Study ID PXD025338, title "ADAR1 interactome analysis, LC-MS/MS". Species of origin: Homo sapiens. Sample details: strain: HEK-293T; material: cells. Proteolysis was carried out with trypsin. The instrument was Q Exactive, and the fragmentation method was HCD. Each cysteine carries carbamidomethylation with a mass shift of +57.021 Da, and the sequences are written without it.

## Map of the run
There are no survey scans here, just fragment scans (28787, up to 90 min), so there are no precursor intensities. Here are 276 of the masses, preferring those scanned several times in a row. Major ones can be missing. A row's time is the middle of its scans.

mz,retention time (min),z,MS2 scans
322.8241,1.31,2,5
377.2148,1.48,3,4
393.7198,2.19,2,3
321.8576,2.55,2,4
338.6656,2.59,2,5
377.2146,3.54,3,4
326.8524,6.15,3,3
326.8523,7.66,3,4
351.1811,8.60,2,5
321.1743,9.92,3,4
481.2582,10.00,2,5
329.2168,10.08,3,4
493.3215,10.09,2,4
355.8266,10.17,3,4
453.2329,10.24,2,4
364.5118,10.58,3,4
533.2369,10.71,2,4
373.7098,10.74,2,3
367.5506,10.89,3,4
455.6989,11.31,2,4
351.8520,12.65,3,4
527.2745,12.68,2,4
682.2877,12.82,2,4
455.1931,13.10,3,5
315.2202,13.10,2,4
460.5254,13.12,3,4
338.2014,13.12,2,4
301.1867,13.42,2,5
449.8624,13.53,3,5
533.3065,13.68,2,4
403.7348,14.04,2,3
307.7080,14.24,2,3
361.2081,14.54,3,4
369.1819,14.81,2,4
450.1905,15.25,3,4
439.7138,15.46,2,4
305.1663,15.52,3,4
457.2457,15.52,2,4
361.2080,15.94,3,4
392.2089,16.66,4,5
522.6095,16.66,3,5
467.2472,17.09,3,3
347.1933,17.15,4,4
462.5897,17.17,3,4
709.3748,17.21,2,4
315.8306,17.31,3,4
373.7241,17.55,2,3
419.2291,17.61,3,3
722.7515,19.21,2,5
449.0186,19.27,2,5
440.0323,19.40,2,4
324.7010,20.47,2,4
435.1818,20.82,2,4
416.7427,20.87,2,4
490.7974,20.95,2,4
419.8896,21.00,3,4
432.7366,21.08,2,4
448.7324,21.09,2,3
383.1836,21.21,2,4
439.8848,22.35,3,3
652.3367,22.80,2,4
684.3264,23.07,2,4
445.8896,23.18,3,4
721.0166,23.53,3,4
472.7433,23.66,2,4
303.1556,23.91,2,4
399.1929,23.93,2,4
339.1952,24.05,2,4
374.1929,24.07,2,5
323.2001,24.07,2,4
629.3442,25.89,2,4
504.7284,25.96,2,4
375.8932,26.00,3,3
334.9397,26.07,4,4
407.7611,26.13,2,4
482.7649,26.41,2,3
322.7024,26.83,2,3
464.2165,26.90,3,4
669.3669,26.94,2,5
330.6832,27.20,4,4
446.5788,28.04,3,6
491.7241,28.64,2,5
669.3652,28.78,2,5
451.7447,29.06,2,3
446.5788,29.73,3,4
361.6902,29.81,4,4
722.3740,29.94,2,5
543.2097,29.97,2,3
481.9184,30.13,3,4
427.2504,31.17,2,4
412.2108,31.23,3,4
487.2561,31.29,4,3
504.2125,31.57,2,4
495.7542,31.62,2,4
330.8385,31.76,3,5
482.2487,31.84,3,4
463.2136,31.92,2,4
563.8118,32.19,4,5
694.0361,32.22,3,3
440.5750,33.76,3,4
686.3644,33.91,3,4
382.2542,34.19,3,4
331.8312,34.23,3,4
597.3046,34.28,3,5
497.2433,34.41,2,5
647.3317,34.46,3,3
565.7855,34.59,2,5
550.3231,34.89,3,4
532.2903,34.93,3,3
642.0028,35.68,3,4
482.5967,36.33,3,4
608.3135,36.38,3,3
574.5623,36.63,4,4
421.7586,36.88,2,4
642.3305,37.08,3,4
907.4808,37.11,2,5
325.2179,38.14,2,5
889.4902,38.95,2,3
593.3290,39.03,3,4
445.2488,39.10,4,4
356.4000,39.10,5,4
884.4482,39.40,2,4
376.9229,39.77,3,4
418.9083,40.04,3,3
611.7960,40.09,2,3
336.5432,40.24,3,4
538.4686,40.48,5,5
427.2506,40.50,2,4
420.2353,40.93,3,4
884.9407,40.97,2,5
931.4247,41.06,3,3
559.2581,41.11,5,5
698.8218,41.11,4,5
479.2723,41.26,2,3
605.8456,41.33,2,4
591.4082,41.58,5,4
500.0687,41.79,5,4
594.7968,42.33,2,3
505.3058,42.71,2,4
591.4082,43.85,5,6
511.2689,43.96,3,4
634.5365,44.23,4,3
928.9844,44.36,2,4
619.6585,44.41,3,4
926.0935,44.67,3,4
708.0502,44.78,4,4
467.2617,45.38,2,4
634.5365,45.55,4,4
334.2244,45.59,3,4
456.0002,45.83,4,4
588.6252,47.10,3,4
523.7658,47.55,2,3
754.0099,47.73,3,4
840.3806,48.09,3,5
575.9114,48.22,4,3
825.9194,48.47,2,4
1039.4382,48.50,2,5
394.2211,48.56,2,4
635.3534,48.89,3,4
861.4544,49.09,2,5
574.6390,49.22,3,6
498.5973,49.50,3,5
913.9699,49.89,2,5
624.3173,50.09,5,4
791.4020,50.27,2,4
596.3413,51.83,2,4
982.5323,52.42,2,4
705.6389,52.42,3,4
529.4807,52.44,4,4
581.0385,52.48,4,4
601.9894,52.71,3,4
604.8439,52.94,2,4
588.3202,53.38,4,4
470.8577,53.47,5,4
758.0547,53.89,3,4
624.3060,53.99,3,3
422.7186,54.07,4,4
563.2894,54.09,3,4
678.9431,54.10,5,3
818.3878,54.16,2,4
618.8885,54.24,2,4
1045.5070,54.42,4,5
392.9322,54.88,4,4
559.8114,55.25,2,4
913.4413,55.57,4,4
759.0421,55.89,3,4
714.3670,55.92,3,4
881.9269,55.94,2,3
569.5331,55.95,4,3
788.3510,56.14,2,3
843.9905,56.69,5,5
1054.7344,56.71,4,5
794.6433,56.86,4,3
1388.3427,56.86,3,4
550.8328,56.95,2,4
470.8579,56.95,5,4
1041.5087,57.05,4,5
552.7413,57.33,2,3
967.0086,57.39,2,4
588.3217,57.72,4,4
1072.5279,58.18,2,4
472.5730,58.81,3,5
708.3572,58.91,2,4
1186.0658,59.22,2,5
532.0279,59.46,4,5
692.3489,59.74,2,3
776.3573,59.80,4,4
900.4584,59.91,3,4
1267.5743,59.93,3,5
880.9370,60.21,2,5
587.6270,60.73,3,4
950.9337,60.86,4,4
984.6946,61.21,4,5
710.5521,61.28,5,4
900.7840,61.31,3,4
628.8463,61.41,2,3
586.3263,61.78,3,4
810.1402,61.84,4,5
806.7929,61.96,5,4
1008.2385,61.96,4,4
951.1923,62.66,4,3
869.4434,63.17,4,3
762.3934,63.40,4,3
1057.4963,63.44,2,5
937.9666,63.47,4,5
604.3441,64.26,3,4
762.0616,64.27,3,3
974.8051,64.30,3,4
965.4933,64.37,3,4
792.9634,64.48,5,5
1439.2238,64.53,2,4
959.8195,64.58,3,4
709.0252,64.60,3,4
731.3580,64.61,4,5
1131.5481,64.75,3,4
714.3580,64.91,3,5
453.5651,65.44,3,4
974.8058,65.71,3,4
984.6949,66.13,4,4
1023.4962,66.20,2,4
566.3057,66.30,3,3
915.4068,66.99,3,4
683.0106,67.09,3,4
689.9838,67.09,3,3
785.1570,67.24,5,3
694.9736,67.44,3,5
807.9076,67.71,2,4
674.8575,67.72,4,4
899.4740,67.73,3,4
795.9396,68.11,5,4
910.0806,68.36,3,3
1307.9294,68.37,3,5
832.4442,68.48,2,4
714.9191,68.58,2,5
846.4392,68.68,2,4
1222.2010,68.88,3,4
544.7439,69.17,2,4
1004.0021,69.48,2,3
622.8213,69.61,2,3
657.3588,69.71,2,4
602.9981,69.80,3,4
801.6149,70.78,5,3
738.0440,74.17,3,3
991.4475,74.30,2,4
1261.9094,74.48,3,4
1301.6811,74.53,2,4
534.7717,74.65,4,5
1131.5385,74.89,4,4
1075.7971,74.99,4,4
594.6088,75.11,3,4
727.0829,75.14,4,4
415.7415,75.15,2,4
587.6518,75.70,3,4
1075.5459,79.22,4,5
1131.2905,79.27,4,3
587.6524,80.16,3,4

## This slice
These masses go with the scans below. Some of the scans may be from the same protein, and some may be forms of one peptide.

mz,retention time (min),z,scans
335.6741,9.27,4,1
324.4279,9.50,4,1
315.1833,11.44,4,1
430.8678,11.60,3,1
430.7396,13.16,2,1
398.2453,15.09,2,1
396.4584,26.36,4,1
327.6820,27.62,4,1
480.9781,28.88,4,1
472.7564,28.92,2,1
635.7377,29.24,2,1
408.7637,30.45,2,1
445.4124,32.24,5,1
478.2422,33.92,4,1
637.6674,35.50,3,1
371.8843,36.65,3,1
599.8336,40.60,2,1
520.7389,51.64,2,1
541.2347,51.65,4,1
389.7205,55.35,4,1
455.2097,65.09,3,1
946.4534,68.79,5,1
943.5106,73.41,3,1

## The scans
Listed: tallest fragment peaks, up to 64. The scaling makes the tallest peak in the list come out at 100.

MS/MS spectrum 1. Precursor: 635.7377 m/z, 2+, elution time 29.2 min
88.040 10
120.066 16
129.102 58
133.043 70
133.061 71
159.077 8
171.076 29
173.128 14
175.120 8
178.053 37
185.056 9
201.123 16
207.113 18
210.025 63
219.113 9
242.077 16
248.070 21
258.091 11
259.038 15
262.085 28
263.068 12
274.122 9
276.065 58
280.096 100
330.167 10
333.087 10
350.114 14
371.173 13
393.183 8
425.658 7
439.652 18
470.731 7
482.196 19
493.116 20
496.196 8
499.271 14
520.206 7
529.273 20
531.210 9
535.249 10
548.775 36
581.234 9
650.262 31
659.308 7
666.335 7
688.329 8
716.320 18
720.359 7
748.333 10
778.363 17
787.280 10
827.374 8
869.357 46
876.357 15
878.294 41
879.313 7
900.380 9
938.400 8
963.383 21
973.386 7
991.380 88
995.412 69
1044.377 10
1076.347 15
Fragment matches:
280.096,y2
991.380,b8
133.043,immonium C(cam)
995.412,y8
276.065,b2
878.294,b7
650.262,y5
262.085,y2-H2O
248.070,a2
963.383,a8
493.116,b4
439.652,b7^2
778.363,y6
120.066,y1
499.271,KPCI internal
371.173,PCI internal
333.087,b3
88.040,a1
531.210,PCIC internal
938.400,y7
393.183,y3
496.196,b8^2
What it could be:
#1 DCGCKPCICT - confident, 99%

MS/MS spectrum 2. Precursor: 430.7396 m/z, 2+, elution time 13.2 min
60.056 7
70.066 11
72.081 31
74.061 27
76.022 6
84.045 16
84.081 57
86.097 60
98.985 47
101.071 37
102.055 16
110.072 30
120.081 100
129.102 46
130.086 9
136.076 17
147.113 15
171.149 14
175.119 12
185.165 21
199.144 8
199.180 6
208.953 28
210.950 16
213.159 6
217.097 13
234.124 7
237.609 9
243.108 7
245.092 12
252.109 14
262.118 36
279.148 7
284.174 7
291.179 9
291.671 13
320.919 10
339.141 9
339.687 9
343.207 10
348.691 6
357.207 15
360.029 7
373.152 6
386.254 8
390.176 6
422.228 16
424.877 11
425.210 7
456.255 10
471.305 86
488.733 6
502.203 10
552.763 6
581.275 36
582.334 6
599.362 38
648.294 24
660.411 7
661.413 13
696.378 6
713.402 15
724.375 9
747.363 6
Fragment matches:
120.081,immonium F
471.305,y4
84.081,immonium K-NH3
129.102,y1-H2O
599.362,y5
101.071,immonium Q
262.118,b2
84.045,immonium Q-NH3
422.228,parent-NH3^2
147.113,y1
357.207,y6^2
713.402,y6
291.671,y5-NH3^2
245.092,b2-NH3
70.066,immonium P
130.086,y1-NH3
234.124,a2
348.691,y6-NH3^2
390.176,b3
582.334,y5-NH3
696.378,y6-NH3
373.152,b3-NH3
What it could be:
#1 FNQPARK - fairly confident, 95%

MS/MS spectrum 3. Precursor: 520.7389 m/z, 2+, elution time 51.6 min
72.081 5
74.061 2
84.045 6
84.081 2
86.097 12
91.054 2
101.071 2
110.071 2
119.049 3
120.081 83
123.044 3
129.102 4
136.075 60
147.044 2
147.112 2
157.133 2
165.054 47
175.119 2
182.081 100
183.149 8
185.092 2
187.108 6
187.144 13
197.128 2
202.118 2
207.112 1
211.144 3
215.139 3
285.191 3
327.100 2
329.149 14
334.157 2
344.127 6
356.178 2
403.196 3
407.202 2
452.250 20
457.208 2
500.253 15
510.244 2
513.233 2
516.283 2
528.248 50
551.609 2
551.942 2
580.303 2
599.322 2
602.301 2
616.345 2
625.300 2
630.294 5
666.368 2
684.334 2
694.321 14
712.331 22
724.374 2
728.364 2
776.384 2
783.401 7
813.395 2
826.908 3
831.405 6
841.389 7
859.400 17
Fragment matches: -
What it could be: none found

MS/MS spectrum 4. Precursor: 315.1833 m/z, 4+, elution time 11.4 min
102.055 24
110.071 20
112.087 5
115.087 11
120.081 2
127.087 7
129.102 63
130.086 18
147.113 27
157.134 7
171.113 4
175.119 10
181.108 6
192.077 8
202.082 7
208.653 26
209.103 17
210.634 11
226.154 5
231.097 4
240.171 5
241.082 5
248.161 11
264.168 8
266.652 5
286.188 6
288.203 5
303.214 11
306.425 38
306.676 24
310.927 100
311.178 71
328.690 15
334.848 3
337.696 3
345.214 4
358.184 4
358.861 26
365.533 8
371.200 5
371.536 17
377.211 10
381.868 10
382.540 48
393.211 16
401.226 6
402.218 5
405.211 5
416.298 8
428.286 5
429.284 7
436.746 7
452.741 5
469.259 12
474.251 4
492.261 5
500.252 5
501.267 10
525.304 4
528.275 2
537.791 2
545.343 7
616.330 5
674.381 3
Fragment matches:
310.927,parent-NH3^4
311.178,parent-NH3^4+i
129.102,b2^2
147.113,y1
208.653,y3^2
102.055,immonium E
130.086,y1-NH3
393.211,y6-H2O^2
328.690,y5-H2O^2
303.214,y2
377.211,y9^3
501.267,y8^2
264.168,y4-H2O^2
416.298,y3
545.343,y4
286.188,y2-NH3
452.741,y7^2
402.218,y6^2
112.087,immonium R-NH3
492.261,y8-H2O^2
240.171,b2-NH3
226.154,KP internal
231.097,TE internal
337.696,y5^2
674.381,y5
528.275,EEIR internal
What it could be:
#1 KKPTEEEIRK - confident, 99%

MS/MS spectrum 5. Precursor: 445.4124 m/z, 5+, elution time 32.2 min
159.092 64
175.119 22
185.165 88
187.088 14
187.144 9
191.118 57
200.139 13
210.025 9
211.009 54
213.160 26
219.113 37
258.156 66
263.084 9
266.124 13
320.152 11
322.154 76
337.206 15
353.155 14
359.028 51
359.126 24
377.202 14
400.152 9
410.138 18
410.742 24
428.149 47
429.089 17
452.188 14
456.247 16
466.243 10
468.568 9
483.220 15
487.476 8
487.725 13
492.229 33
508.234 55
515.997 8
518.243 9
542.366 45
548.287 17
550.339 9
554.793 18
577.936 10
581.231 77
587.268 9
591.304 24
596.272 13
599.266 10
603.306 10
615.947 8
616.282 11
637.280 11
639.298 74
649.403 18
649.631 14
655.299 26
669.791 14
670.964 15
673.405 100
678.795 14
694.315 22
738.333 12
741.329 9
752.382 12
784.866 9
Fragment matches:
185.165,a2
322.154,y2
258.156,y2-CH4SO
159.092,immonium W
508.234,y3
213.160,b2
655.299,y4
591.304,y4-CH4SO
175.119,y1
548.287,b5-NH3
670.964,y16^3
353.155,TNH internal
738.333,y5-CH4SO
637.280,y15^3
599.266,y14^3
466.243,LTNH internal
784.866,b14^2
What it could be:
#1 VLTNHIHTGHHSSM[Oxidation]FWM[Oxidation]R - fairly confident, 90%

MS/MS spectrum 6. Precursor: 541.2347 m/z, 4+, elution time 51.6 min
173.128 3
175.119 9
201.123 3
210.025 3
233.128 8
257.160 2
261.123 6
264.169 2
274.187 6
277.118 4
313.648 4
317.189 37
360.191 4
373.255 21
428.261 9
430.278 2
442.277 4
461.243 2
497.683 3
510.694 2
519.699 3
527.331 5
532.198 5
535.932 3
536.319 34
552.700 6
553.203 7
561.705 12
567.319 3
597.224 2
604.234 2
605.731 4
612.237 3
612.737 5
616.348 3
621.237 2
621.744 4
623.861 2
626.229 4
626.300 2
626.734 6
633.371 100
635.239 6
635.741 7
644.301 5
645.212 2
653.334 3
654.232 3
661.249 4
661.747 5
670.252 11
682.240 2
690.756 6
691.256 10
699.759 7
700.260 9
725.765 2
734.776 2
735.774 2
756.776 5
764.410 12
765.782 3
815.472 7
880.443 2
Fragment matches:
633.371,y5
317.189,y5^2
536.319,y4
373.255,y3
561.705,b9^2
764.410,y6
700.260,b11^2+i
175.119,y1
233.128,PY-CO internal
553.203,b9-H2O^2+i
635.741,b10^2+i
699.759,b11^2
552.700,b9-H2O^2
635.239,b10^2
274.187,y2
690.756,b11-H2O^2
261.123,PY internal
644.301,b5
313.648,b5-H2O^2
277.118,FE internal
626.229,b10-H2O^2
360.191,PYV internal
616.348,y5-NH3
257.160,y2-NH3
597.224,b14^3
What it could be:
#1 EKDRDPEAQFEMPYVVR with an iron(III) ion in place of three protons (+52.911 Da); the site is not settled - fairly confident, 90%

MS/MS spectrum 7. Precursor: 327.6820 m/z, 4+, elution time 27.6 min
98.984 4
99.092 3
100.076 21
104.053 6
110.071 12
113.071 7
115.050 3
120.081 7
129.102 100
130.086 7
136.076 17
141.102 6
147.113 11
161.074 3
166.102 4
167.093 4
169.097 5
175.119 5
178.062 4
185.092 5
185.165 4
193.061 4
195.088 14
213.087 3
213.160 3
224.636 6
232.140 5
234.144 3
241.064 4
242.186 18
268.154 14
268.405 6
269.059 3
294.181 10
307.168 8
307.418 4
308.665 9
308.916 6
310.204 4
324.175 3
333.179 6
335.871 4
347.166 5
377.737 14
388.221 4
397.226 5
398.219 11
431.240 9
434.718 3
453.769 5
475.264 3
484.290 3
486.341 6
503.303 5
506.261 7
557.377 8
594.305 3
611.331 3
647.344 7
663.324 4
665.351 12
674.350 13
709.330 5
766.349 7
Fragment matches:
129.102,y1-H2O
665.351,y5
110.071,immonium H
147.113,y1
431.240,y3
130.086,y1-NH3
120.081,immonium F
333.179,y5^2
104.053,immonium M
453.769,y7^2
397.226,y6^2
503.303,y8^2
335.871,y8^3
What it could be:
#1 NGMVLKPHFHK - confident, 98%

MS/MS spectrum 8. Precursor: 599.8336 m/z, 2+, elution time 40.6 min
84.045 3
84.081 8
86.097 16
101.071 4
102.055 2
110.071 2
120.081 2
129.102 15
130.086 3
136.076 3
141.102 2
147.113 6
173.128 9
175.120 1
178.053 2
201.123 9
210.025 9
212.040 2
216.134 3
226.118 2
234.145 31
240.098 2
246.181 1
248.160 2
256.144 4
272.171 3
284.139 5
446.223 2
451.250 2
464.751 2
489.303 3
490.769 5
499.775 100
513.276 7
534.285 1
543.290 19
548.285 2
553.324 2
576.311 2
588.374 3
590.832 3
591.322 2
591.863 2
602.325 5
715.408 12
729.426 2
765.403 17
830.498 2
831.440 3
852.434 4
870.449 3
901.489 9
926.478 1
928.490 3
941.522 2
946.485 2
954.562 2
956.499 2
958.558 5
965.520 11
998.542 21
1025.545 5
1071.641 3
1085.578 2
Fragment matches:
499.775,y8^2
234.145,y2
998.542,y8
543.290,y9^2
765.403,PWIRPD internal
86.097,immonium L/I
129.102,y1-H2O
715.408,y6
965.520,b8
901.489,y7
173.128,a2
201.123,b2
84.081,immonium K-NH3
147.113,y1
602.325,y5
284.139,PW internal
490.769,y8-H2O^2
256.144,PW-CO internal
590.832,parent-H2O^2
130.086,y1-NH3
216.134,y2-H2O
451.250,y7^2
446.223,y4
591.322,parent-NH3^2
1085.578,y9
553.324,PWIR internal
534.285,y9-H2O^2
What it could be:
#1 LSPWIRPDSK - confident, 99%
Probable second peptide in the scan: KIQEILTQVK, 2+, precursor 600.37. Ions: y2 246.181, y5 588.374, y7 830.498, b8 954.562, y8 958.558, y9 1071.641

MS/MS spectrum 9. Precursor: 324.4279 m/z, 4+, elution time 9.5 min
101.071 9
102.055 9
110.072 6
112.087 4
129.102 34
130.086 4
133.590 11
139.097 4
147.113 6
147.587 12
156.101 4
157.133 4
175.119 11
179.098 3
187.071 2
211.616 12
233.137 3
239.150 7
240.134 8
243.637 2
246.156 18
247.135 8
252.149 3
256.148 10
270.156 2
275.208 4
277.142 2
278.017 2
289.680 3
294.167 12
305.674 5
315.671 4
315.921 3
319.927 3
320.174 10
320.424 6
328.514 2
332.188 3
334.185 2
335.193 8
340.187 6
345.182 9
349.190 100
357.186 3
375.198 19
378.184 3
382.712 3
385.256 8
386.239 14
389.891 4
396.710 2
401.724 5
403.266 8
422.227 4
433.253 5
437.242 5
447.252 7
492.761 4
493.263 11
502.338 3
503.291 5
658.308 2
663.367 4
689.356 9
Fragment matches:
375.198,y3
246.156,y2
211.616,b3^2
294.167,b2
147.587,b2^2
493.263,b4
175.119,y1
320.174,parent-NH3^4
102.055,immonium E
345.182,y6^2
689.356,y6
101.071,immonium Q
247.135,b4^2
320.424,parent-NH3^4+i
110.072,immonium H
401.724,y7^2
503.291,y4
437.242,y8^2
663.367,b6
112.087,immonium R-NH3
422.227,b3
492.761,y9-NH3^2
357.186,y3-H2O
179.098,y3-H2O^2
319.927,parent-H2O^4
252.149,y4^2
332.188,b6^2
243.637,y4-NH3^2
396.710,b7^2
277.142,b2-NH3
What it could be:
#1 RHQAIGEKEAR - fairly confident, 90%

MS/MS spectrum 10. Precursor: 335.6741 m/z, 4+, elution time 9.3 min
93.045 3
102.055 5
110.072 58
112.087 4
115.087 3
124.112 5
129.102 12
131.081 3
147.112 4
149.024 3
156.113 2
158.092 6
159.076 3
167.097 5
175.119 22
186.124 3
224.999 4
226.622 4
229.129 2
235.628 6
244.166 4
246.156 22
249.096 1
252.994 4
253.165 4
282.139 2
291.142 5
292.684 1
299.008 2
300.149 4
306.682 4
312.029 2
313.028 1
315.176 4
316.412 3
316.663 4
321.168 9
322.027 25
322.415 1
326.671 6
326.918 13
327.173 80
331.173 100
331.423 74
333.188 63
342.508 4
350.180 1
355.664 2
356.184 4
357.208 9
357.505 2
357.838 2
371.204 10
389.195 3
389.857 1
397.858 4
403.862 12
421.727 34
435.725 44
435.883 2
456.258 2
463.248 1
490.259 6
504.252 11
Fragment matches:
331.173,parent-H2O^4
331.423,parent-NH3^4
333.188,y3
110.072,immonium H
435.725,b7^2
175.119,y1
246.156,y2
504.252,b8^2
371.204,b6^2
235.628,y4^2
158.092,y1-NH3
167.097,y3^2
102.055,immonium E
291.142,y5-H2O^2
306.682,b5^2
226.622,y4-H2O^2
315.176,y3-H2O
112.087,immonium R-NH3
253.165,b2-NH3
300.149,y5^2
389.195,b10^3
131.081,SA-CO internal
159.076,SA internal
355.664,y6-H2O^2
357.838,y9^3+i
357.505,y9^3
456.258,b4
229.129,y2-NH3
What it could be:
#1 LRGEREEHSAR - fairly confident, 90%

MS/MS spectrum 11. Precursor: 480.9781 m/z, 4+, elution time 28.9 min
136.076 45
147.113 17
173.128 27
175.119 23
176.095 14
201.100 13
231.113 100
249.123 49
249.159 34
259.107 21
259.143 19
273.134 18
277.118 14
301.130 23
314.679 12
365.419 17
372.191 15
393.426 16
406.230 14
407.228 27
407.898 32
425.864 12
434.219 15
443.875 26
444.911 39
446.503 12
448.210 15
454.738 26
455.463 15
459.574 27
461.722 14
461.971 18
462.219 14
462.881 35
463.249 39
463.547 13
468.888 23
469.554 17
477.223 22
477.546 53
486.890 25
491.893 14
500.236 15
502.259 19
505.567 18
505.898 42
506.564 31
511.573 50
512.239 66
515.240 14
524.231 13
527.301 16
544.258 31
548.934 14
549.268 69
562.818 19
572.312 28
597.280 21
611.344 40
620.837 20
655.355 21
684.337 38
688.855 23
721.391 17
Fragment matches:
249.123,a2
611.344,y11^2
463.249,y8^2
407.898,y11^3
506.564,b13^3
454.738,y8-NH3^2
175.119,y1
259.107,b2-H2O
655.355,y6
259.143,y2-NH3
562.818,y10^2
527.301,y9^2
372.191,b3-H2O
277.118,b2
406.230,y7^2
548.934,y14^3
What it could be:
#1 EFIQEPAKNRPGPQTR with an iron(III) ion in place of three protons (+52.911 Da) (unlocalised) - fairly confident, 90%

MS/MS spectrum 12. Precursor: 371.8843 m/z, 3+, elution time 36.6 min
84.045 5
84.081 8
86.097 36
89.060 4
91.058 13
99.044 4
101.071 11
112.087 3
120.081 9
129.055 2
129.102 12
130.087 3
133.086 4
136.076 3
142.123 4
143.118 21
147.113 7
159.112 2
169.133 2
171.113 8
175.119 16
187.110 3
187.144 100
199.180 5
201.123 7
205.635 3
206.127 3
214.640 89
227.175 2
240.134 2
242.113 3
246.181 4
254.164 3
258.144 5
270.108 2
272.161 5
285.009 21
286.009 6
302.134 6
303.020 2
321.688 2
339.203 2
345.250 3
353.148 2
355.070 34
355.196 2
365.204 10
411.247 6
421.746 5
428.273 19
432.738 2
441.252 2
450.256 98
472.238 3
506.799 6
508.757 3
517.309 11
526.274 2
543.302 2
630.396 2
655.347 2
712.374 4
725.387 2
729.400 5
Fragment matches:
187.144,a2
450.256,y8^2
214.640,y3^2
86.097,immonium L/I
143.118,IG-CO internal
428.273,y3
175.119,y1
365.204,y6^2
171.113,IG internal
201.123,IS internal
302.134,SVD internal
411.247,y3-NH3
506.799,y9^2
258.144,GIS internal
272.161,b3
729.400,y6
421.746,y7^2
712.374,y6-NH3
112.087,immonium R-NH3
206.127,y3-NH3^2
526.274,y4-NH3
543.302,y4
240.134,GIS-H2O internal
441.252,y8-H2O^2
321.688,y5^2
What it could be:
#1 TIGISVDPRR - confident, 99%

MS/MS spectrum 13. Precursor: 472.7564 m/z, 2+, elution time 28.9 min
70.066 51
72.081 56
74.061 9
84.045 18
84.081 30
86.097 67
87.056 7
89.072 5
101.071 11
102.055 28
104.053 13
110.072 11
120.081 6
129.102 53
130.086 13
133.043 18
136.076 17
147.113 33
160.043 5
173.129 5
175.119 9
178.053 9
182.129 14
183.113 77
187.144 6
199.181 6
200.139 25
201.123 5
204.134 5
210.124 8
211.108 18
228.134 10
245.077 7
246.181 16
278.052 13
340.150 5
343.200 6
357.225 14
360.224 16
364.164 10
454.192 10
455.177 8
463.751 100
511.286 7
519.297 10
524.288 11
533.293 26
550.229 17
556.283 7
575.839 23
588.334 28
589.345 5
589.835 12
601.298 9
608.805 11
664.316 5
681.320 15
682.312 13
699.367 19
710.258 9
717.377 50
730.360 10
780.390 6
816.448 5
Fragment matches:
463.751,parent-H2O^2
86.097,immonium L/I
72.081,immonium V
129.102,y1-H2O
717.377,y6
147.113,y1
84.081,immonium K-NH3
588.334,y5
102.055,immonium E
200.139,a2
699.367,y6-H2O
211.108,b2-NH3
84.045,immonium E-H2O
360.224,y3
246.181,y2
681.320,b6-H2O
130.086,y1-NH3
101.071,a1
454.192,b4-H2O
228.134,b2
210.124,b2-H2O
455.177,b4-NH3
245.077,ED internal
87.056,immonium N
343.200,y3-NH3
780.390,b7-H2O
816.448,y7
340.150,b3-NH3
What it could be:
#1 QVEDLNVK - confident, 99%

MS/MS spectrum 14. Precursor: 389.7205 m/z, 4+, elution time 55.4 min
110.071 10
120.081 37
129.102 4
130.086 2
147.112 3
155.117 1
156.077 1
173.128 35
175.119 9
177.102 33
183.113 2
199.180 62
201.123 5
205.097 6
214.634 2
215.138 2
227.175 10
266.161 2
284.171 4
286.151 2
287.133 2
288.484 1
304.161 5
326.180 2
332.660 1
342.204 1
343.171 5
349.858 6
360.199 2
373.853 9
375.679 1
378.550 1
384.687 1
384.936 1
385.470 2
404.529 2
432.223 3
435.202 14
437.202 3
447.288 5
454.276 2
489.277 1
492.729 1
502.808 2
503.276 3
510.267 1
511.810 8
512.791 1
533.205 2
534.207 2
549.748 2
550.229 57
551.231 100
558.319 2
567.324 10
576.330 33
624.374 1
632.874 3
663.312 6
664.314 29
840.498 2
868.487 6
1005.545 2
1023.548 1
Fragment matches:
120.081,immonium F
576.330,y10^2
177.102,a2
567.324,y10-H2O^2
110.071,immonium H
511.810,y9^2
205.097,b2
447.288,y8^2
129.102,y1-H2O
284.171,y2
147.112,y1
632.874,y11^2
266.161,y2-H2O
502.808,y9-H2O^2
130.086,y1-NH3
454.276,y4
What it could be:
#1 GFSLEELRVAGIHK - confident, 99%

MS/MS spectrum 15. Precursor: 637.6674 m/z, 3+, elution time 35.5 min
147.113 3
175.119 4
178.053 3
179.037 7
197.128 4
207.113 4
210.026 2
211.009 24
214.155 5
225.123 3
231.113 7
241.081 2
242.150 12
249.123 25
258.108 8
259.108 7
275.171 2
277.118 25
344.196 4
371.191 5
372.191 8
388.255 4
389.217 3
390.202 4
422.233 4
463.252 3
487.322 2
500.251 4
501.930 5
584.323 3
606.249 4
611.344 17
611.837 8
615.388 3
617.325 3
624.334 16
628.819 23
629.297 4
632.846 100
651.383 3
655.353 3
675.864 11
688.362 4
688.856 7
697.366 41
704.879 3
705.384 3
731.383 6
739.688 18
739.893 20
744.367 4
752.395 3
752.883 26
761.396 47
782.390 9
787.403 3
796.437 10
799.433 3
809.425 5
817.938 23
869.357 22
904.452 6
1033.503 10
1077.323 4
Relative to scan 11, this peptide measures about 9.90 Da lighter. Recurring here: that scan's b2, y1, y6 and y8^2.
Fragment matches:
632.846,y11^2
761.396,y13^2
697.366,y12^2
752.883,y13-NH3^2
277.118,b2
249.123,a2
817.938,y14^2
628.819,b10^2
624.334,y11-NH3^2
242.150,IQ internal
372.191,b3-H2O
258.108,QE internal
688.856,y12-NH3^2
259.108,b2-H2O
214.155,IQ-CO internal
371.191,IQE internal
688.362,y12-H2O^2
629.297,b5-H2O
175.119,y1
390.202,b3
500.251,b4-H2O
655.353,y6
463.252,y8^2
752.395,y13-H2O^2
389.217,FIQ internal
584.323,y10^2
What it could be:
#1 EFIQEPAK[Carbamyl]NRPGPQTR - fairly confident, 85%
#2 something else - doubtful, 15%

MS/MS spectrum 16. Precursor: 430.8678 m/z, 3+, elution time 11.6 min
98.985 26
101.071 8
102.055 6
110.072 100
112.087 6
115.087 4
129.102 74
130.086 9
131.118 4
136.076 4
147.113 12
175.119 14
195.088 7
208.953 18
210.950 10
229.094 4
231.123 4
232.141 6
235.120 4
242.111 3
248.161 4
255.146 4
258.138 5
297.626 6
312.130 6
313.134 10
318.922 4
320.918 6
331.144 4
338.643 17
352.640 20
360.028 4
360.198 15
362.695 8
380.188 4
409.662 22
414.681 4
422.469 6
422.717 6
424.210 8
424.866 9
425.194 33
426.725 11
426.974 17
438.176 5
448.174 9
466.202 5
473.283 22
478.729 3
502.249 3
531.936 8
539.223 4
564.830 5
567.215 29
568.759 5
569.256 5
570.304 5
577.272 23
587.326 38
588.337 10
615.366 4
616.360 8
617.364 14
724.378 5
Fragment matches:
110.072,immonium H
587.326,y5
425.194,parent-NH3^3
567.215,b5
577.272,y10^2
473.283,y4
409.662,b7^2
352.640,b6^2
360.198,y3
175.119,y1
424.866,parent-H2O^3
362.695,y6^2
101.071,immonium Q
195.088,b2
232.141,y2
102.055,immonium E
112.087,immonium R-NH3
569.256,y10-NH3^2+i
568.759,y10-NH3^2
724.378,y6
570.304,y5-NH3
438.176,b4
466.202,b8^2
539.223,a5
What it could be:
#1 HGENEHNLQGR - confident, 99%

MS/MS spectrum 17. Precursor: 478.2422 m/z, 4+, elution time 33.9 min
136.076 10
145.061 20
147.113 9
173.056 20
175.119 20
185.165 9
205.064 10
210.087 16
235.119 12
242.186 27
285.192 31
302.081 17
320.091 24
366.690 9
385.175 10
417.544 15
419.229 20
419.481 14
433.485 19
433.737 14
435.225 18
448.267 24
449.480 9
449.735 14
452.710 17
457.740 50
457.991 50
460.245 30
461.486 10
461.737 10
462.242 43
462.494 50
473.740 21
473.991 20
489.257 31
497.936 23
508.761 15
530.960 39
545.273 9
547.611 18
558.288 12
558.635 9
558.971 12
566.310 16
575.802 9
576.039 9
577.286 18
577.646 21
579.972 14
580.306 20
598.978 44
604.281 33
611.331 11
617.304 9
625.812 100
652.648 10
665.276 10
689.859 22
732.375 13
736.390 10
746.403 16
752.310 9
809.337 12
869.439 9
Fragment matches:
625.812,y9^2
462.494,parent-CH4SO^4+i
598.978,y14^3
462.242,parent-CH4SO^4
530.960,y12^3
604.281,y4
489.257,y3
460.245,y10^3
242.186,LK internal
320.091,b3
497.936,y11^3
689.859,y10^2
473.740,parent-H2O^4
173.056,b2
473.991,parent-NH3^4
145.061,a2
175.119,y1
580.306,y13^3+i
435.225,y6^2
577.286,y8^2
302.081,b3-H2O
746.403,y11^2
508.761,y7^2
417.544,y9^3
579.972,y13^3
732.375,y5
235.119,PH internal
205.064,GM[Oxidation] internal
366.690,y5^2
617.304,y9-NH3^2
869.439,y6
What it could be:
#1 N[Deamidated]GM[Oxidation]VLKPHFHKDWQR - confident, 98%

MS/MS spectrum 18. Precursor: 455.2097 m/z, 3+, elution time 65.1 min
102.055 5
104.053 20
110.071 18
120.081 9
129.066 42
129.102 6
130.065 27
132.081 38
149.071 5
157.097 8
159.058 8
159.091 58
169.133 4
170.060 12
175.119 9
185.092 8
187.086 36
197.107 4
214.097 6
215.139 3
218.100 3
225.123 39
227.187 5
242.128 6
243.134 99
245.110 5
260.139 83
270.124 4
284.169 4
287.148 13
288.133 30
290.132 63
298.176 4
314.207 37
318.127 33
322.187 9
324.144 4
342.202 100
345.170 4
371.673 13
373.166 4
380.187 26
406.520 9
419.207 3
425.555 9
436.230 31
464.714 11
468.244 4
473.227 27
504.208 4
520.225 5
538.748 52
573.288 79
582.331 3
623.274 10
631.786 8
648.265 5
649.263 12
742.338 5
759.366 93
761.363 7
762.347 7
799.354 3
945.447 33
Fragment matches:
759.366,y5
260.139,a2
573.288,y4
290.132,WM-CO internal
159.091,immonium W
538.748,y7^2
318.127,WM internal
945.447,y6
436.230,y3
288.133,b2
473.227,y6^2
380.187,y5^2
104.053,immonium M
110.071,immonium H
287.148,y4^2
371.673,y5-NH3^2
464.714,y6-NH3^2
623.274,y8-NH3^2
175.119,y1
120.081,immonium F
322.187,y2
631.786,y8^2
742.338,y5-NH3
345.170,WW-CO internal
324.144,WH internal
373.166,WW internal
504.208,WMW internal
270.124,b2-H2O
419.207,y3-NH3
What it could be:
#1 TWMWWHNFR - confident, 99%

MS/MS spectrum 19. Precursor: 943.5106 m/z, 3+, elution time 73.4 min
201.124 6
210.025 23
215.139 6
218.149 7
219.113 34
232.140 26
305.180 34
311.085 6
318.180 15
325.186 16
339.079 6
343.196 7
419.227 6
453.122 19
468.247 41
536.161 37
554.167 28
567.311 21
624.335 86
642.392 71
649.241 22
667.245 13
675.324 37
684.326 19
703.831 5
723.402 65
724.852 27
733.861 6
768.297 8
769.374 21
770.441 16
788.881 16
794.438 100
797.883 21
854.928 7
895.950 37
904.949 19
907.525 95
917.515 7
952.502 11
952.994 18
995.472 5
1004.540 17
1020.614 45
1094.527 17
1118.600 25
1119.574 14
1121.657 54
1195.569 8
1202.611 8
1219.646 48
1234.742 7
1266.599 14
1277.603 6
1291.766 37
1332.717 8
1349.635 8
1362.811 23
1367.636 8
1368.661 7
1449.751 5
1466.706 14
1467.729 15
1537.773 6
Fragment matches:
794.438,y8
907.525,y9
624.335,y6
723.402,y7
1121.657,y11
1020.614,y10
468.247,y4
675.324,b12-H2O^2
1291.766,y13
895.950,b17-H2O^2
305.180,y3
219.113,b2
724.852,b13-H2O^2
1362.811,y14
769.374,b14^2
797.883,b15^2
567.311,y5
904.949,b17^2
684.326,b12^2
952.994,b18-NH3^2
1094.527,b9
788.881,b15-H2O^2
318.180,b3
1466.706,b13
1266.599,b11
952.502,b18-H2O^2
1367.636,b12
1349.635,b12-H2O
1195.569,b10
1332.717,b26-H2O^2
343.196,DKV internal
218.149,y2
1234.742,y12
733.861,b13^2
419.227,b4
201.124,y2-NH3
215.139,LT internal
1537.773,b14
What it could be:
#1 AFVTDW[Dioxidation]DKVTATVAGLTLLAVGVYSAK - fairly confident, 85%
#2 something else - doubtful, 15%

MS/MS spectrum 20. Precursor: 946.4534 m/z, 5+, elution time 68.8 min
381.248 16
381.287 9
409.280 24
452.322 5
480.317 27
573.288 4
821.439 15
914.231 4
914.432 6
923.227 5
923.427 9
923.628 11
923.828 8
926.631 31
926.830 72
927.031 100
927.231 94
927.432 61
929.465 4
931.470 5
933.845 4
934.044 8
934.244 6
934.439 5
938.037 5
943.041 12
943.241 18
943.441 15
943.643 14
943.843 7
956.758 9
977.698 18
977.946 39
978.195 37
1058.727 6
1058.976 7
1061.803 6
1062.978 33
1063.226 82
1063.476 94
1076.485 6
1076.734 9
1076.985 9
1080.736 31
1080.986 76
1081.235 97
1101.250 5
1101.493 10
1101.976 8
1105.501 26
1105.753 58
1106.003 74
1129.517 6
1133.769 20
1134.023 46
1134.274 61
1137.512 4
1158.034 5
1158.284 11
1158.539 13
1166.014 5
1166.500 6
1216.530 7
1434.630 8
Fragment matches:
927.031,y38^5+2i
927.231,y38^5+3i
926.830,y38^5+i
926.631,y38^5
480.317,b5
409.280,b4
943.241,parent-NH3^5+i
943.441,parent-NH3^5+2i
821.439,b8
943.643,parent-NH3^5+3i
943.041,parent-NH3^5
1101.493,y16^2
956.758,y22^3
381.287,a4
1434.630,y22^2
1216.530,y18^2
1166.014,y17^2
452.322,a5
573.288,y4
What it could be:
#1 VPLVAPEDLRDDIIENAPTTHTEEYSGEEKTWM[Oxidation]WWHNFR - tentative, 60%
#2 something else - tentative, 40%

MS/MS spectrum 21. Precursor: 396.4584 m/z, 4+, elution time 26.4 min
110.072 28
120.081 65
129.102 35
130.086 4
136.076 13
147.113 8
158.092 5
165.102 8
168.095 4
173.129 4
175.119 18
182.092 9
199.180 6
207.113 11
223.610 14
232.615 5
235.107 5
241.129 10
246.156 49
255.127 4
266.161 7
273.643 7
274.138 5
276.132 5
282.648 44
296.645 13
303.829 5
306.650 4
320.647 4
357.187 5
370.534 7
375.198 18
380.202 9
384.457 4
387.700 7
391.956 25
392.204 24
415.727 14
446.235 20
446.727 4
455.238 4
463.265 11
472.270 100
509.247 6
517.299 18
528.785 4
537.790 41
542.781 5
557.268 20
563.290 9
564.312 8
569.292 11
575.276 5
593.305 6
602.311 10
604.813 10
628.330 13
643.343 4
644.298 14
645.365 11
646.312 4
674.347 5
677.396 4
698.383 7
Fragment matches:
472.270,y8^2
246.156,y2
537.790,y9^2
110.072,immonium H
391.956,parent-H2O^4
392.204,parent-NH3^4
557.268,y5-H2O
446.235,y4
175.119,y1
375.198,y3
415.727,y7^2
463.265,y8-H2O^2
569.292,b9^2
604.813,b10^2
602.311,y10^2
182.092,b3-NH3^2
380.202,b3
266.161,b2
593.305,y10-H2O^2
509.247,b4
357.187,y3-H2O
674.347,y6
158.092,y1-NH3
575.276,y5
303.829,b7^3
455.238,b7^2
255.127,b4^2
446.727,b7-NH3^2
320.647,b5^2
528.785,y9-H2O^2
What it could be:
#1 HKNEMLRVEAEAR - confident, 99%

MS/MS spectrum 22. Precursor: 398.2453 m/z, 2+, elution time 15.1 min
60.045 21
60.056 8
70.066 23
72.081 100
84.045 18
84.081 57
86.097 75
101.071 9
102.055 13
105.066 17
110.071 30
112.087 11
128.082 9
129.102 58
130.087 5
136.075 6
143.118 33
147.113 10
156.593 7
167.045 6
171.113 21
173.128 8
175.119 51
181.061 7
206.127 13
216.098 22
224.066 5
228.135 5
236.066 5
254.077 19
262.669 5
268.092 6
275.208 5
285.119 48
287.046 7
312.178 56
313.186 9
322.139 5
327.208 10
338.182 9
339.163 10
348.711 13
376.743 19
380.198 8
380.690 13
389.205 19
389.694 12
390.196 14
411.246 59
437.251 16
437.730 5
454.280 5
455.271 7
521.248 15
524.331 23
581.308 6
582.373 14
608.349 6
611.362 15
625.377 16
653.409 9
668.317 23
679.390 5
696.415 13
Fragment matches:
72.081,immonium V
86.097,immonium L/I
129.102,y1-H2O
84.081,immonium K-NH3
143.118,a2
110.071,immonium H
171.113,b2
625.377,y5
348.711,y6^2
696.415,y6
147.113,y1
455.271,y3
608.349,y5-NH3
228.135,b3
679.390,y6-NH3
130.087,y1-NH3
What it could be:
#1 VAGIHK[Carbamyl]K - tentative, 40%
#2 something else - tentative, 60%

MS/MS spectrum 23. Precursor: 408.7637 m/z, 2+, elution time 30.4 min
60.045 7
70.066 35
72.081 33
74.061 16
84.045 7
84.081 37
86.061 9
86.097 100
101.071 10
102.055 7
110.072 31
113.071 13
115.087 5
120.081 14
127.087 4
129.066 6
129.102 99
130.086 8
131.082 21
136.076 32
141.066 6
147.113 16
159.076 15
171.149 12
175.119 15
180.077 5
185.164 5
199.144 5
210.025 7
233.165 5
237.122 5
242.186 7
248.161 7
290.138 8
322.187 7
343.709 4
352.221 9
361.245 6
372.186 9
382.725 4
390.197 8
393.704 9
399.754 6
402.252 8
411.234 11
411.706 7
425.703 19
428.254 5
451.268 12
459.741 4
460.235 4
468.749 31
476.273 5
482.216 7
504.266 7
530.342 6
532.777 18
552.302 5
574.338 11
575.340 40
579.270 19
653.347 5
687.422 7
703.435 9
Fragment matches:
86.097,immonium L/I
129.102,y1-H2O
575.340,y5
84.081,immonium K-NH3
72.081,immonium V
147.113,y1
74.061,immonium T
703.435,y6
352.221,y6^2
130.086,y1-NH3
248.161,y2
242.186,b2
361.245,y3
399.754,parent-H2O^2
476.273,y4
343.709,y6-NH3^2
What it could be:
#1 LKVDLTK - leaning, 80%
#2 LKVSELK - doubtful, 10%

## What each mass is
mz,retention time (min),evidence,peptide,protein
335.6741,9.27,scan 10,LRGEREEHSAR,TAOK2
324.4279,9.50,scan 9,RHQAIGEKEAR,TAOK2
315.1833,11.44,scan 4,KKPTEEEIRK,ANKZF1
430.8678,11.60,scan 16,HGENEHNLQGR,PFKFB3
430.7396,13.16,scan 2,FNQPARK,RPL13
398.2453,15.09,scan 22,VAGIHK[Carbamyl]K (only a guess),"RPL13, if the peptide is right"
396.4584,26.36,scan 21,HKNEMLRVEAEAR,ATAD3A
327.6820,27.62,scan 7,NGMVLKPHFHK,RPL13
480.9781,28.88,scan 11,"EFIQEPAKNRPGPQTR and an iron(III) ion in place of three protons (+52.911 Da), position not fixed by the fragments",PRMT5
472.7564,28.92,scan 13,QVEDLNVK,HMMR
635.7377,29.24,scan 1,DCGCKPCICT,-
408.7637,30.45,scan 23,LKVDLTK (uncertain),-
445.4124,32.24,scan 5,VLTNHIHTGHHSSM[Oxidation]FWM[Oxidation]R,PRMT5
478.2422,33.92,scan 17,N[Deamidated]GM[Oxidation]VLKPHFHKDWQR,RPL13
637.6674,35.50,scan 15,EFIQEPAK[Carbamyl]NRPGPQTR,PRMT5
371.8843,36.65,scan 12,TIGISVDPRR,RPL13
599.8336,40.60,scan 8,LSPWIRPDSK,PRMT5
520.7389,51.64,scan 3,not assigned,-
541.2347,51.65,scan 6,EKDRDPEAQFEMPYVVR with an iron(III) ion in place of three protons (+52.911 Da) (unlocalised),PRMT5
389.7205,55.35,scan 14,GFSLEELRVAGIHK,RPL13
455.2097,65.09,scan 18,TWMWWHNFR,PRMT5
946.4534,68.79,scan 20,VPLVAPEDLRDDIIENAPTTHTEEYSGEEKTWM[Oxidation]WWHNFR (uncertain),"PRMT5, if the peptide is right"
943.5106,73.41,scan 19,AFVTDW[Dioxidation]DKVTATVAGLTLLAVGVYSAK,ATAD3A

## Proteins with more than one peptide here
- Scans 2, 7, 12, 14 and 17: 5 peptides of Large ribosomal subunit protein eL13 (RPL13, P26373). These scans cover residues 6-20, 26-32, 75-88 and 93-102 of its 211 residues. Scan 22 may belong here too.
- Scans 5, 6, 8, 11, 15 and 18: 5 peptides of Protein arginine N-methyltransferase 5 (PRMT5, O14744). These scans cover residues 53-68, 86-95, 137-154, 185-193 and 489-505 of its 637 residues. Scan 20 may belong here too.
- Scans 9 and 10: 2 peptides of Serine/threonine-protein kinase TAO2 (TAOK2, Q9UL54). These scans cover residues 513-523 and 545-555 of its 1235 residues.
- Scans 19 and 21: 2 peptides of ATPase family AAA domain-containing protein 3A (ATAD3A, Q9NVI7). These scans cover residues 182-194 and 239-265 of its 586 residues.